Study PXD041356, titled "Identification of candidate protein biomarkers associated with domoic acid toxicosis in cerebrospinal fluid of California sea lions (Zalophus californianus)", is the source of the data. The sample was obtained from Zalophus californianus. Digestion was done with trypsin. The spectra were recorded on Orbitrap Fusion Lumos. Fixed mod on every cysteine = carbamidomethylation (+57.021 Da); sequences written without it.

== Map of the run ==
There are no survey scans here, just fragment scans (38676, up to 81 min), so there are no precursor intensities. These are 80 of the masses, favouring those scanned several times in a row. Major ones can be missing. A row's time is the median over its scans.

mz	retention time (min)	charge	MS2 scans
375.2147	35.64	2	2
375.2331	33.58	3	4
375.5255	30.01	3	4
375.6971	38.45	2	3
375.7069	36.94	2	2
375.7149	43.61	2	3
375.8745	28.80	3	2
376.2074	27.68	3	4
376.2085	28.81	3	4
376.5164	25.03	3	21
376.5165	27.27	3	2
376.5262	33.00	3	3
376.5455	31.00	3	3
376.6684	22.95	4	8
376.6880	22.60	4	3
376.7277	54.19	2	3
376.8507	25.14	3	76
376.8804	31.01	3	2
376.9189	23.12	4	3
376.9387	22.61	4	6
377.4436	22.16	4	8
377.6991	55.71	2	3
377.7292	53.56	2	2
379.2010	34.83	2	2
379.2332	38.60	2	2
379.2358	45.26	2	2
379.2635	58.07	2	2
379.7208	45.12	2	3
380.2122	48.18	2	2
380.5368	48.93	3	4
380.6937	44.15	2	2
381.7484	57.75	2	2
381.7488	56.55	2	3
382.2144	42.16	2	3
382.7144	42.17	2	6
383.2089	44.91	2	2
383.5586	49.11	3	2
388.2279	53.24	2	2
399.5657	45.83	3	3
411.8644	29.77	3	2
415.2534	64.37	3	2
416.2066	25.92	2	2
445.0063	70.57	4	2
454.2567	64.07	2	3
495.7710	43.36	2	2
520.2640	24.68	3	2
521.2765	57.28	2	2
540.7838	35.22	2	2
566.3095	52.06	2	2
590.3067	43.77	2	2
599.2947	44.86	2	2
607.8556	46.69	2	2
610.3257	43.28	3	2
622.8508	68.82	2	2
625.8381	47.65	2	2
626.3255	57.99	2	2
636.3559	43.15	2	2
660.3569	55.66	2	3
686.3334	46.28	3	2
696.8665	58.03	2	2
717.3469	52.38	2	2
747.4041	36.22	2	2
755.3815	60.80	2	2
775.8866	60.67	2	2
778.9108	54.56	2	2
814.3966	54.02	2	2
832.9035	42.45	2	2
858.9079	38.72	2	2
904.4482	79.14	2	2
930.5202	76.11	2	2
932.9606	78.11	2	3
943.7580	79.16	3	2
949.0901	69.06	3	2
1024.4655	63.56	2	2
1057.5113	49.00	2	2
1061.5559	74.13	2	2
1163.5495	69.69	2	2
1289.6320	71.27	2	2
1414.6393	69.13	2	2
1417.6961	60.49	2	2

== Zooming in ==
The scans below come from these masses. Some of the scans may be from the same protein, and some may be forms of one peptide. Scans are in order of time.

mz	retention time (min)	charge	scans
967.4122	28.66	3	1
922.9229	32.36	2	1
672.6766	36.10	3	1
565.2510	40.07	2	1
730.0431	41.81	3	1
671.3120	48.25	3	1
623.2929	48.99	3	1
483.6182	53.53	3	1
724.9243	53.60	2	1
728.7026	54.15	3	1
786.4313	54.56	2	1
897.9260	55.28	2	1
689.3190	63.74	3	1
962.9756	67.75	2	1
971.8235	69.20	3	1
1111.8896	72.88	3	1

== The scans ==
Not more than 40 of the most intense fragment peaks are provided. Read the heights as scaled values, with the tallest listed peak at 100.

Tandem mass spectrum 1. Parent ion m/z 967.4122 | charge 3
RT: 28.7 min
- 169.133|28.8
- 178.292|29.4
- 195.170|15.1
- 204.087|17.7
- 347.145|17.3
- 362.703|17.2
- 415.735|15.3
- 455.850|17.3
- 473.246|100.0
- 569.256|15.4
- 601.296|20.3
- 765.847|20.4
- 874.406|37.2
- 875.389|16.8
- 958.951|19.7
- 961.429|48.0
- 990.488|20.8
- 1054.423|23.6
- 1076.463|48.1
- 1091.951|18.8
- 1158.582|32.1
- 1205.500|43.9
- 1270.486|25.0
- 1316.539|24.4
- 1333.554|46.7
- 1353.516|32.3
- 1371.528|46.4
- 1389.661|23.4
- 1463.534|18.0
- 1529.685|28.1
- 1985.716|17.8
Identified fragments:
- 473.246: y(4)
- 601.296: y(5) +Q
- 874.406: y(8) +GSE
- 961.429: y(9) +S
- 1076.463: y(10) +D
- 1205.500: y(11) +E
- 1333.554: y(12) +Q
- 1529.685: y(14) +PV
- 1054.423: b(10)
- 1270.486: b(12) +SE
- 1371.528: b(13) +T
- 1316.539: y(12)-17
- 1353.516: b(13)-18
- 569.256: int. PVQED
Best hit: SESHPGSQEDSETPVQEDSGSEQPSNR (confidence 0.90)
Source protein: Pleckstrin homology domain-containing family O member 2 isoform X1 (PLEKHO2, A0A6J2AZ60)

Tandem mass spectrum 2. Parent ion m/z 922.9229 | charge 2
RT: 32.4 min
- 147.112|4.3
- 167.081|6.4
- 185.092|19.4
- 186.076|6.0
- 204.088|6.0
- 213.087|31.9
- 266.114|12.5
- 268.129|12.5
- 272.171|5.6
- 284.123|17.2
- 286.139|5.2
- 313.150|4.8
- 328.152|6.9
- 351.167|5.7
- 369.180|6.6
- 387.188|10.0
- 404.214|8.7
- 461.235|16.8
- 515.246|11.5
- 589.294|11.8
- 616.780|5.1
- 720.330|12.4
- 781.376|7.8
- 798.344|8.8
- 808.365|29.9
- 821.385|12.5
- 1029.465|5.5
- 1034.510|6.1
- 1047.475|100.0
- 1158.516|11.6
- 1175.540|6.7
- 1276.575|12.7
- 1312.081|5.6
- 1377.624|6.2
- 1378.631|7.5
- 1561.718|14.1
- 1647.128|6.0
Identified fragments:
- 147.112: y(1) +K
- 404.214: y(3) +QE
- 461.235: y(4) +G
- 589.294: y(5) +Q
- 720.330: y(6) +M
- 821.385: y(7) +T
- 1047.475: y(9) +PE
- 1175.540: y(10) +Q
- 1276.575: y(11) +T
- 1377.624: y(12) +T
- 1561.718: y(14) +PS
- 213.087: b(2) +DP
- 284.123: b(3) +A
- 387.188: y(3)-17
- 1029.465: y(9)-18
- 1158.516: y(10)-17
- 808.365: y(15)-17^2+
- 266.114: b(3)-18
- 185.092: a(2)
- 268.129: int. PST-18
- 286.139: int. PST
- 328.152: int. PET
- 515.246: int. PSTTQ
- 1378.631: y(12) iso1
Best hit: DPAPSTTQPETMQGQEK (confidence 0.99)
Source protein: F-box only protein 6 isoform X1 (FBXO6, A0A6J2FJE8)

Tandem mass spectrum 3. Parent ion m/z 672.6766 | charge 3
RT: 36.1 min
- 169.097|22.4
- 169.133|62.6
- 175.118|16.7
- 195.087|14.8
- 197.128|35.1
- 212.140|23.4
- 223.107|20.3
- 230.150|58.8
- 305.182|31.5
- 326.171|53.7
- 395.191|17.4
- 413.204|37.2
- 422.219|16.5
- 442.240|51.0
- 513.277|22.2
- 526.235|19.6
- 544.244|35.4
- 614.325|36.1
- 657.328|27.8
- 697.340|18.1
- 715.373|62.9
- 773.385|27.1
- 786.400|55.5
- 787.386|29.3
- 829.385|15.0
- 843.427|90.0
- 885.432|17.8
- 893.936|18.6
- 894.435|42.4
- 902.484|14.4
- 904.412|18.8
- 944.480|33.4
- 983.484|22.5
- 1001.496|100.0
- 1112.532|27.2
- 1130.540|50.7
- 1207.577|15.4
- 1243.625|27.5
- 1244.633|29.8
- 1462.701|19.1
Identified fragments:
- 305.182: y(3) +GTK
- 442.240: y(4) +H
- 513.277: y(5) +A
- 614.325: y(6) +T
- 715.373: y(7) +T
- 843.427: y(9) +GA
- 422.219: y(9)^2+
- 944.480: y(10) +T
- 1001.496: y(11) +G
- 1130.540: y(12) +E
- 1243.625: y(13) +L
- 893.936: y(18)^2+
- 230.150: b(2) +TK
- 773.385: b(7)
- 983.484: y(11)-18
- 1112.532: y(12)-18
- 212.140: b(2)-18
- 169.133: int. PV-28
- 195.087: int. HG
- 197.128: int. PV
- 326.171: int. PVE
- 413.204: int. PVES
- 544.244: int. PVESM
- 657.328: int. PVESML
- 1244.633: y(13) iso1
Best hit: TKPVESMLEGTGATTAHGTK (confidence 0.99)
Source protein: Probable cationic amino acid transporter (SLC7A14, A0A6J2CF72)

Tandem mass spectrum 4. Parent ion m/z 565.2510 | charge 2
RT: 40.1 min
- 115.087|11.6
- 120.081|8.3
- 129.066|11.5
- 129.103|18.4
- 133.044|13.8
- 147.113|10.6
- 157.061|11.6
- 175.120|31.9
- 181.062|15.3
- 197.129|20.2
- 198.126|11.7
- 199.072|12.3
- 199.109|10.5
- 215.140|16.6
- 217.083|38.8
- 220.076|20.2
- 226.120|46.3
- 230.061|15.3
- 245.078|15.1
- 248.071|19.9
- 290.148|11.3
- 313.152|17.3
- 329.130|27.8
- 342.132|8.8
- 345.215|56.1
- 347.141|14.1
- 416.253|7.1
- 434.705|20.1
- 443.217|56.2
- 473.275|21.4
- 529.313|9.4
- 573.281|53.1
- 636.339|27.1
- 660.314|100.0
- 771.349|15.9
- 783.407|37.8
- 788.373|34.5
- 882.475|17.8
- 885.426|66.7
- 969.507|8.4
Identified fragments:
- 175.120: y(1) +R
- 290.148: y(2) +D
- 573.281: y(4) +PW
- 660.314: y(5) +S
- 788.373: y(6) +Q
- 885.426: y(7) +P
- 443.217: y(7)^2+
- 245.078: b(2) +DE
- 342.132: b(3) +P
- 771.349: y(6)-17
- 434.705: y(7)-17^2+
- 217.083: a(2)
- 198.126: int. PQ-28
- 226.120: int. PQ
- 313.152: int. PQS
Best hit: DEPQSPWDR (confidence 0.99)
Source protein: Apolipoprotein A-I (APOA1, A0A6J2BWZ3)

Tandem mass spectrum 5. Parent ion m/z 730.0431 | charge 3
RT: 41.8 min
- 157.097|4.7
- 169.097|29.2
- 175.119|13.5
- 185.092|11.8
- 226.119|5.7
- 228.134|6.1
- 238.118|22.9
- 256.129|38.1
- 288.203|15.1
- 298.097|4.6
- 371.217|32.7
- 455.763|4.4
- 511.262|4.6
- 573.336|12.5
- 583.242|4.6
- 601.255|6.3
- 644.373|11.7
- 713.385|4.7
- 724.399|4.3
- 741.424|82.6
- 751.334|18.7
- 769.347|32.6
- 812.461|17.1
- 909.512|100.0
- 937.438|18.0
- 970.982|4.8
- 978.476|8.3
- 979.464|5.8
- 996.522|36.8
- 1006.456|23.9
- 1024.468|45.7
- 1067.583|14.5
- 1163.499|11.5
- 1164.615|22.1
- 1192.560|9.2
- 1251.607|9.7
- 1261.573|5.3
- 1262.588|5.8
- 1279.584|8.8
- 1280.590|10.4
Identified fragments:
- 175.119: y(1) +R
- 288.203: y(2) +I
- 573.336: y(5) +GVE
- 644.373: y(6) +A
- 741.424: y(7) +P
- 371.217: y(7)^2+
- 812.461: y(8) +A
- 909.512: y(9) +P
- 1067.583: y(11) +AS
- 601.255: b(5)
- 769.347: b(7) +PA
- 937.438: b(9) +PA
- 1024.468: b(10) +S
- 1192.560: b(12) +PA
- 1279.584: b(13) +S
- 724.399: y(7)-17
- 583.242: b(5)-18
- 751.334: b(7)-18
- 1006.456: b(10)-18
- 1261.573: b(13)-18
- 157.097: int. GV
- 169.097: int. PA
- 185.092: int. SP
- 226.119: int. PAG
- 228.134: int. AGV
- 238.118: int. PAS-18
- 256.129: int. PAS
- 1280.590: b(13) iso1
Best hit: EEGREPAPASPASPAPAGVEIR (confidence 0.99)
Source protein: Dihydropyrimidinase-related protein 3 isoform X1 (DPYSL3, A0A6J2E504)

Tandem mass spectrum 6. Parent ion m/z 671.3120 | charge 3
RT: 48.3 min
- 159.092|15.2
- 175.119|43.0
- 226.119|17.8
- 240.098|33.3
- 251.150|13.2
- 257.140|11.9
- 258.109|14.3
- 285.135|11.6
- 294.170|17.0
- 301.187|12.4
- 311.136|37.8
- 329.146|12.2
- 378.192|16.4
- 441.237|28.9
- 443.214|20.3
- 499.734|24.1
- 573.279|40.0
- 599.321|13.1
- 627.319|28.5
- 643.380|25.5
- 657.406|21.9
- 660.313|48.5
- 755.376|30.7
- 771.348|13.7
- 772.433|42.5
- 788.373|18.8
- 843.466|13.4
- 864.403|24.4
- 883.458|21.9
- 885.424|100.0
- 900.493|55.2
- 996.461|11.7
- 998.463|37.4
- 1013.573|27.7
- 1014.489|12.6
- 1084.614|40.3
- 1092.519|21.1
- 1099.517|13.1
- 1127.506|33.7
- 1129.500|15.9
Compared with scan 4, this peptide measures about 882.43 Da heavier. Shared peaks include scan 4's y(1), y(4), y(5), y(6), y(7) and y(7)^2+. Shifted by that mass: scan 4's b(2) to 1127.506 (b(8) here).
Identified fragments:
- 175.119: y(1) +R
- 573.279: y(4) +PWD
- 660.313: y(5) +S
- 788.373: y(6) +Q
- 885.424: y(7) +P
- 443.214: y(7)^2+
- 1129.500: y(9) +DE
- 294.170: b(2) +RH
- 441.237: b(3) +F
- 627.319: b(4) +W
- 755.376: b(5) +Q
- 378.192: b(5)^2+
- 998.463: b(7) +QD
- 499.734: b(7)^2+
- 1127.506: b(8) +E
- 771.348: y(6)-17
- 996.461: y(8)-18
- 599.321: a(4)
- 1099.517: a(8)
- 226.119: int. PQ
- 257.140: int. HF-28
- 285.135: int. HF
- 159.092: imm. W
Best hit: RHFWQQDEPQSPWDR (confidence 0.99)
Source protein: Apolipoprotein A-I (APOA1, A0A6J2BWZ3)

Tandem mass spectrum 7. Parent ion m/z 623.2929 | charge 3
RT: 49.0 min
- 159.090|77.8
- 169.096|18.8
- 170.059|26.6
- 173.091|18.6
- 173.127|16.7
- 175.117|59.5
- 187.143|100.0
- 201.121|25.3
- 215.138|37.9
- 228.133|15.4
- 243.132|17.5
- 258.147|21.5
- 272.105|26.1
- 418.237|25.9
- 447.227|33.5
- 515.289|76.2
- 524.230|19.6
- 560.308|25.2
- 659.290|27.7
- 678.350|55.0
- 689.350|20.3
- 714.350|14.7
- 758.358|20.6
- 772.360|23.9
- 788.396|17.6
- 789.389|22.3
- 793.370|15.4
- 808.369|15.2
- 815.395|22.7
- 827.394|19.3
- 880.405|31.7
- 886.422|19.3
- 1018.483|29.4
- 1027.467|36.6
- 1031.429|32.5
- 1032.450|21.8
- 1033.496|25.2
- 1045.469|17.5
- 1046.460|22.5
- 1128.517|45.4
Identified fragments:
- 175.117: y(1) +R
- 418.237: y(4) +SGV
- 515.289: y(5) +P
- 258.147: y(5)^2+
- 678.350: y(6) +Y
- 793.370: y(7) +D
- 880.405: y(8) +S
- 1027.467: y(9) +F
- 1128.517: y(10) +T
- 159.090: imm. W
Best hit: WTEVSHTFSDYPSGVR (confidence 0.99)
Source protein: F-box only protein 6 isoform X1 (FBXO6, A0A6J2FJE8)

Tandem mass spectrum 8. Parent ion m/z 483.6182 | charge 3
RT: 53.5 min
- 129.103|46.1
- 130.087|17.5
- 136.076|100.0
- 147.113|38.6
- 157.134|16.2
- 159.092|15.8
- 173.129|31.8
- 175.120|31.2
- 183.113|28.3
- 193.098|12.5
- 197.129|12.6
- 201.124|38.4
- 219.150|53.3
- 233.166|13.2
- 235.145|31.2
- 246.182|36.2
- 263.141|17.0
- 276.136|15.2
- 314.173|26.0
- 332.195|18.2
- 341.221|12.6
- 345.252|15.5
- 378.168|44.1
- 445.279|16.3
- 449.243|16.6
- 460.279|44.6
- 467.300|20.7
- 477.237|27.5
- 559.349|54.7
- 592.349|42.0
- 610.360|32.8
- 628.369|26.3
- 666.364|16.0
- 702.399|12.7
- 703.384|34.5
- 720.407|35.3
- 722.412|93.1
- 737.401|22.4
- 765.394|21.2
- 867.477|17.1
Identified fragments:
- 147.113: y(1) +K
- 246.182: y(2) +V
- 345.252: y(3) +V
- 173.129: y(3)^2+
- 460.279: y(4) +D
- 559.349: y(5) +V
- 722.412: y(6) +Y
- 628.369: b(6)
- 129.103: y(1)-18
- 130.087: y(1)-17
- 610.360: b(6)-18
- 183.113: int. TV-18
- 201.124: int. TV
- 235.145: int. VY-28
- 263.141: int. VY
- 314.173: int. VDV
- 378.168: int. YVD
- 477.237: int. VYVD
- 136.076: imm. Y
Best hit: VKDLATVYVDVVK (confidence 0.99)
Source protein: Apolipoprotein A-I (APOA1, A0A6J2BWZ3)

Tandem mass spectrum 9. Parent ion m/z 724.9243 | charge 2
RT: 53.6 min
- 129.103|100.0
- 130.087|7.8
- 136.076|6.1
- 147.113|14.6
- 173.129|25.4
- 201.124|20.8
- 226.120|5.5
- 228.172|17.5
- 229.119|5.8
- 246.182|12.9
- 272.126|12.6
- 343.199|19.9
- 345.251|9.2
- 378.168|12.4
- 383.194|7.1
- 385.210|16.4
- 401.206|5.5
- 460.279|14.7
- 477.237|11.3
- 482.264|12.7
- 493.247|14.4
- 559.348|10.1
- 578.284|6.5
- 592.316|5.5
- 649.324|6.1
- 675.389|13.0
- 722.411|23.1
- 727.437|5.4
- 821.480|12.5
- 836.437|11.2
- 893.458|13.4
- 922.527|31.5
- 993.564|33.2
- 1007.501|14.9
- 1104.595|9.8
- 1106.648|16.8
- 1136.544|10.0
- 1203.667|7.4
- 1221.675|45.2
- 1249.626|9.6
Same neutral mass as scan 8, at another charge and at about the same time. The peaks in common include that scan's y(1), y(2), y(3), y(4), y(5) and y(6).
Identified fragments:
- 147.113: y(1) +K
- 246.182: y(2) +V
- 345.251: y(3) +V
- 460.279: y(4) +D
- 559.348: y(5) +V
- 722.411: y(6) +Y
- 821.480: y(7) +V
- 922.527: y(8) +T
- 993.564: y(9) +A
- 1106.648: y(10) +L
- 1221.675: y(11) +D
- 675.389: y(12)^2+ +K
- 228.172: b(2) +VK
- 343.199: b(3) +D
- 727.437: b(7)
- 1104.595: b(10) +YVD
- 1203.667: b(11) +V
- 129.103: y(1)-18
- 130.087: y(1)-17
- 229.119: int. DL
- 378.168: int. YVD
- 401.206: int. DLAT
- 477.237: int. VYVD
- 136.076: imm. Y
Best hit: VKDLATVYVDVVK (confidence 0.99)
Source protein: Apolipoprotein A-I (APOA1, A0A6J2BWZ3)
Looks chimeric with: TVLENGPFVSCVK, 2+, precursor 725.38. Ions: b(2) 201.124, y(4) 493.247, y(5) 592.316, y(7) 836.437, y(8) 893.458, y(9) 1007.501, y(10) 1136.544, y(11) 1249.626

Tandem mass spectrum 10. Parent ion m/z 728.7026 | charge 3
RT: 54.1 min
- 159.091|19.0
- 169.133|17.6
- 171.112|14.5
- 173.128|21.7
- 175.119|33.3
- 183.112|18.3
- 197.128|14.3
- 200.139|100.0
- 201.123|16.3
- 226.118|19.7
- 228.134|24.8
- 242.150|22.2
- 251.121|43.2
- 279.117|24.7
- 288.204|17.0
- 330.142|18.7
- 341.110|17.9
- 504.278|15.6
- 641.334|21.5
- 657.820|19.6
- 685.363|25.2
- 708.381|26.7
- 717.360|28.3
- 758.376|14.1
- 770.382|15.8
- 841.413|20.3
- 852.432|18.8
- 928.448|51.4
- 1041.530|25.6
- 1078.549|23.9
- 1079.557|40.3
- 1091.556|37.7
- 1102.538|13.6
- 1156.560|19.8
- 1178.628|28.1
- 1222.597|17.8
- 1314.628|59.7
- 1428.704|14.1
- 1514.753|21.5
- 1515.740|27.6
Identified fragments:
- 175.119: y(1) +R
- 288.204: y(2) +L
- 504.278: y(4) +SE
- 641.334: y(5) +H
- 770.382: y(6) +E
- 841.413: y(7) +A
- 928.448: y(8) +S
- 1041.530: y(9) +I
- 1156.560: y(10) +D
- 1314.628: y(12) +GT
- 657.820: y(12)^2+
- 1514.753: y(14) +SI
- 228.134: b(2) +NI
- 200.139: a(2)
- 171.112: int. IG
- 173.128: int. IS-28
- 183.112: int. IS-18
- 201.123: int. IS
- 242.150: int. QL
- 330.142: int. SNQ
Best hit: NISNQLSIGTDISAEHSELR (confidence 0.99)
Source protein: Secernin-2 (SCRN2, A0A6J2FP45)

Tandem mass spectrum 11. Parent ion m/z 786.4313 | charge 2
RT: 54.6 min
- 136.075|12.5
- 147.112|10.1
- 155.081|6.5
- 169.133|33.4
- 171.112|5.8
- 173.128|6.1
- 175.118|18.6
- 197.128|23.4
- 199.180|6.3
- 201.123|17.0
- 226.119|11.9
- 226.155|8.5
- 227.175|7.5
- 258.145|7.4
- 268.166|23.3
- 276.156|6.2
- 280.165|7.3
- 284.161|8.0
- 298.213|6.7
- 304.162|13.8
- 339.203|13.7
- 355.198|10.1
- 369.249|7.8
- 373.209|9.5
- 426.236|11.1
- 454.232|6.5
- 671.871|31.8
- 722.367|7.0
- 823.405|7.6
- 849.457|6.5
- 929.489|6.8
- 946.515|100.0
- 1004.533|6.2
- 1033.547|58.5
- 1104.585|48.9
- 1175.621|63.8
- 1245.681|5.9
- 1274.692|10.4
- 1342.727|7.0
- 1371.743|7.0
Identified fragments:
- 175.118: y(1) +R
- 849.457: y(7)
- 946.515: y(8) +P
- 1033.547: y(9) +S
- 1104.585: y(10) +A
- 1175.621: y(11) +A
- 1274.692: y(12) +V
- 1371.743: y(13) +P
- 201.123: b(2) +LS
- 929.489: y(8)-17
- 280.165: b(3)-18
- 173.128: a(2)
- 155.081: int. PG
- 169.133: int. PV-28
- 171.112: int. VA
- 197.128: int. PV
- 268.166: int. PVA
- 284.161: int. SPV
- 339.203: int. PVAA
- 355.198: int. SPVA
- 426.236: int. PVAAS
Best hit: LSPVAASPGQTLQFR (confidence 0.99)
Source protein: NHL repeat-containing protein 2 (NHLRC2, A0A6J2D755)

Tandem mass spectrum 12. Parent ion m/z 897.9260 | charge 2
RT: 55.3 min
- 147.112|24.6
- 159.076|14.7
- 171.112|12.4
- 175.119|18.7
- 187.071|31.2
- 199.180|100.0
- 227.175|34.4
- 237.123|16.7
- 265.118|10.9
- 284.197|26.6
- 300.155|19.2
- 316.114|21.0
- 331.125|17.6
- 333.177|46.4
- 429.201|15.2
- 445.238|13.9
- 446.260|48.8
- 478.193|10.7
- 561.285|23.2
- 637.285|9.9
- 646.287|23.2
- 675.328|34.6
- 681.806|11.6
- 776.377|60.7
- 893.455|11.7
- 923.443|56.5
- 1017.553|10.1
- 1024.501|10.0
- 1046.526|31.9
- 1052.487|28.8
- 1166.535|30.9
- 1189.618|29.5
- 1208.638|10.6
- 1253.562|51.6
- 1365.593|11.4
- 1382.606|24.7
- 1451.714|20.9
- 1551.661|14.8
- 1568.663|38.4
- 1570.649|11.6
Identified fragments:
- 147.112: y(1) +K
- 333.177: y(3) +GE
- 446.260: y(4) +L
- 561.285: y(5) +D
- 675.328: y(6) +N
- 776.377: y(7) +T
- 923.443: y(8) +F
- 1052.487: y(9) +E
- 1166.535: y(10) +N
- 1253.562: y(11) +S
- 1382.606: y(12) +E
- 1568.663: y(14) +GE
- 227.175: b(2) +IL
- 284.197: b(3) +G
- 199.180: a(2)
- 159.076: int. GE-28
- 171.112: int. LG
- 187.071: int. GE
- 300.155: int. LGE
- 316.114: int. GEE
- 331.125: int. ESN
- 478.193: int. SNEF
Best hit: ILGEESNEFTNDLGEK (confidence 0.99)
Source protein: Inositol polyphosphate 1-phosphatase (INPP1, A0A6J2CK92)

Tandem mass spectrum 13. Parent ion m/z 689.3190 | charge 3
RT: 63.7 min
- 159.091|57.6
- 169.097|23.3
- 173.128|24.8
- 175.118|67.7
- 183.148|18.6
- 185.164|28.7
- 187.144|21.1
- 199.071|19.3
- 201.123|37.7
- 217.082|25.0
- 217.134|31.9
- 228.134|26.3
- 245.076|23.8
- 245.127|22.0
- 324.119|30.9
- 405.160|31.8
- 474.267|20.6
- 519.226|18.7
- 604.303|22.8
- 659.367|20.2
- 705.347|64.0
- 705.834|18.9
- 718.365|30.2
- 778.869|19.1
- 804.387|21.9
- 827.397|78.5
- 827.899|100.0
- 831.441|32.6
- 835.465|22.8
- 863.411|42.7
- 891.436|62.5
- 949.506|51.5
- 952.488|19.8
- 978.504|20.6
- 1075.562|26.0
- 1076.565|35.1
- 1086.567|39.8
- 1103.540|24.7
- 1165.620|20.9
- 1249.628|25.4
Identified fragments:
- 175.118: y(1) +R
- 474.267: y(4) +LAD
- 835.465: y(7) +TFL
- 949.506: y(8) +N
- 1086.567: y(9) +H
- 1249.628: y(10) +Y
- 778.869: y(12)^2+ +FC
- 827.397: y(13)^2+ +P
- 245.076: b(2) +ED
- 324.119: b(3)-18
- 217.082: a(2)
- 405.160: int. PFC
- 827.899: y(13)^2+ iso1
Best hit: EDPAPFCYHNTFLLADR (confidence 0.99)
Source protein: Secernin-2 (SCRN2, A0A6J2FP45)

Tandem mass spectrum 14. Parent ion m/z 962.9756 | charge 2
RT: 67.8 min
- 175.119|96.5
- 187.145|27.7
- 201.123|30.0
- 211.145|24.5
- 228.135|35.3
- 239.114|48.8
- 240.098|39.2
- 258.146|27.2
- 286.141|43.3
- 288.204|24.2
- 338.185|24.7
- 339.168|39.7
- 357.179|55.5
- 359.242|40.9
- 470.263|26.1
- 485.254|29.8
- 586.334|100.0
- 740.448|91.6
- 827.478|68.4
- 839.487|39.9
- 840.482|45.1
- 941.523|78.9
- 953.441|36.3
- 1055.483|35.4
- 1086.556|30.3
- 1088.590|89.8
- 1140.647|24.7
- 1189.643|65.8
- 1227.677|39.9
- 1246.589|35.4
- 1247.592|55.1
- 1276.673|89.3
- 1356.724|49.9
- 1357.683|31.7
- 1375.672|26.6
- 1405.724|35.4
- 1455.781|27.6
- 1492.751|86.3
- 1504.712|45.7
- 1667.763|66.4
Identified fragments:
- 175.119: y(1) +R
- 288.204: y(2) +I
- 359.242: y(3) +A
- 740.448: y(7)
- 827.478: y(8) +S
- 941.523: y(9) +N
- 1088.590: y(10) +F
- 1189.643: y(11) +T
- 1276.673: y(12) +S
- 1405.724: y(13) +E
- 1492.751: y(14) +S
- 286.141: b(3) +DGI
- 258.146: a(3)
- 228.135: int. GVA
Best hit: DGIFSESTFNSPQGVAIR (confidence 0.99)
Source protein: NHL repeat-containing protein 2 (NHLRC2, A0A6J2D755)

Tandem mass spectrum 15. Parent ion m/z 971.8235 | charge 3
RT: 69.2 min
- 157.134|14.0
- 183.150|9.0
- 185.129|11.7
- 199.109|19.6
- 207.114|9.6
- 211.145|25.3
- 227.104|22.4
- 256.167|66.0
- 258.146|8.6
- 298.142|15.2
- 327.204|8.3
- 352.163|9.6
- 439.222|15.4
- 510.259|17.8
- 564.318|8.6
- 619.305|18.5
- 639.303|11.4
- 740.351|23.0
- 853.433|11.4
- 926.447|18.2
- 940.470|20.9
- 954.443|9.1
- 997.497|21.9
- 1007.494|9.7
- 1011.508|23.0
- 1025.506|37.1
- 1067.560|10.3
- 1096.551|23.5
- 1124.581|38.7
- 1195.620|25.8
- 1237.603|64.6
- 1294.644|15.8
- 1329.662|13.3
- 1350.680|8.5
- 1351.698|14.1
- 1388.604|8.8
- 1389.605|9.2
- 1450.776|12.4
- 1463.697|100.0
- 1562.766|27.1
Identified fragments:
- 439.222: y(3) +YEK
- 510.259: y(4) +A
- 639.303: y(5) +E
- 740.351: y(6) +T
- 853.433: y(7) +L
- 940.470: y(8) +S
- 1011.508: y(9) +A
- 1237.603: y(11) +PE
- 619.305: y(11)^2+
- 1463.697: y(13) +PE
- 1562.766: y(14) +V
- 1329.662: y(25)^2+
- 256.167: b(3) +AAL
- 327.204: b(4) +A
- 1450.776: b(15)
- 258.146: y(2)-18
- 157.134: int. AL-28
- 185.129: int. AL
- 199.109: int. PE-28
- 227.104: int. PE
- 298.142: int. PEA
- 352.163: int. DHV
Best hit: AALAGGTTMIIDHVVPEPEASLTEAYEK (confidence 0.90)
Source protein: Dihydropyrimidinase-related protein 3 isoform X1 (DPYSL3, A0A6J2E504)

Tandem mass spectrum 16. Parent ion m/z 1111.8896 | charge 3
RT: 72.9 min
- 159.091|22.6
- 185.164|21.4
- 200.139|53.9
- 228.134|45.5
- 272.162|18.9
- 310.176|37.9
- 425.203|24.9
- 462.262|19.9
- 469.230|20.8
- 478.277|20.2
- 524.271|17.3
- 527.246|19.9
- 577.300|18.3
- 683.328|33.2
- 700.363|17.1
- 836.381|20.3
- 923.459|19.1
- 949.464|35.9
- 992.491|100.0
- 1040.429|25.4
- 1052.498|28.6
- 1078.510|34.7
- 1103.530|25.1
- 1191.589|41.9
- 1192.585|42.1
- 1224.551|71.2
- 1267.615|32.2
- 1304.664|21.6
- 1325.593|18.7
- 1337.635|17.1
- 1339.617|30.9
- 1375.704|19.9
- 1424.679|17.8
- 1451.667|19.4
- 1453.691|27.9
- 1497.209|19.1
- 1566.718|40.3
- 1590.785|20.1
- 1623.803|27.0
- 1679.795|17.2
Identified fragments: none made
Best hit: none found

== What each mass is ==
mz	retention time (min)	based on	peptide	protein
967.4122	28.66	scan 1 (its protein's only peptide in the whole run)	SESHPGSQEDSETPVQEDSGSEQPSNR	PLEKHO2 (rests on one peptide)
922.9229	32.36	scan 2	DPAPSTTQPETMQGQEK	FBXO6
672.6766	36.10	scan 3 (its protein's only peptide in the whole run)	TKPVESMLEGTGATTAHGTK	SLC7A14 (rests on one peptide)
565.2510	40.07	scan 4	DEPQSPWDR	APOA1
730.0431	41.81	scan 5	EEGREPAPASPASPAPAGVEIR	DPYSL3
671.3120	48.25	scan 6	RHFWQQDEPQSPWDR	APOA1
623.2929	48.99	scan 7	WTEVSHTFSDYPSGVR	FBXO6
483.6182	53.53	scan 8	VKDLATVYVDVVK	APOA1
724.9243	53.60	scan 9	VKDLATVYVDVVK	APOA1
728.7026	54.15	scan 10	NISNQLSIGTDISAEHSELR	SCRN2
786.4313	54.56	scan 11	LSPVAASPGQTLQFR	NHLRC2
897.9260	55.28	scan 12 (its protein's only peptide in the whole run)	ILGEESNEFTNDLGEK	INPP1 (rests on one peptide)
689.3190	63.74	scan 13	EDPAPFCYHNTFLLADR	SCRN2
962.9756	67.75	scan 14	DGIFSESTFNSPQGVAIR	NHLRC2
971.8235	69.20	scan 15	AALAGGTTMIIDHVVPEPEASLTEAYEK	DPYSL3
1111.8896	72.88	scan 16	unassigned	-

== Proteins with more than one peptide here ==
- Scans 2 and 7: 2 peptides of F-box only protein 6 isoform X1 (FBXO6, A0A6J2FJE8). These scans cover residues 241-256 and 292-308 of its 322 residues.
- Scans 4, 6, 8 and 9: 3 peptides of Apolipoprotein A-I (APOA1, A0A6J2BWZ3). These scans cover residues 19-46 of its 266 residues.
- Scans 5 and 15: 2 peptides of Dihydropyrimidinase-related protein 3 isoform X1 (DPYSL3, A0A6J2E504). These scans cover residues 93-114 and 212-239 of its 687 residues.
- Scans 10 and 13: 2 peptides of Secernin-2 (SCRN2, A0A6J2FP45). These scans cover residues 150-166 and 190-209 of its 425 residues.
- Scans 11 and 14: 2 peptides of NHL repeat-containing protein 2 (NHLRC2, A0A6J2D755). These scans cover residues 270-287 and 602-616 of its 725 residues.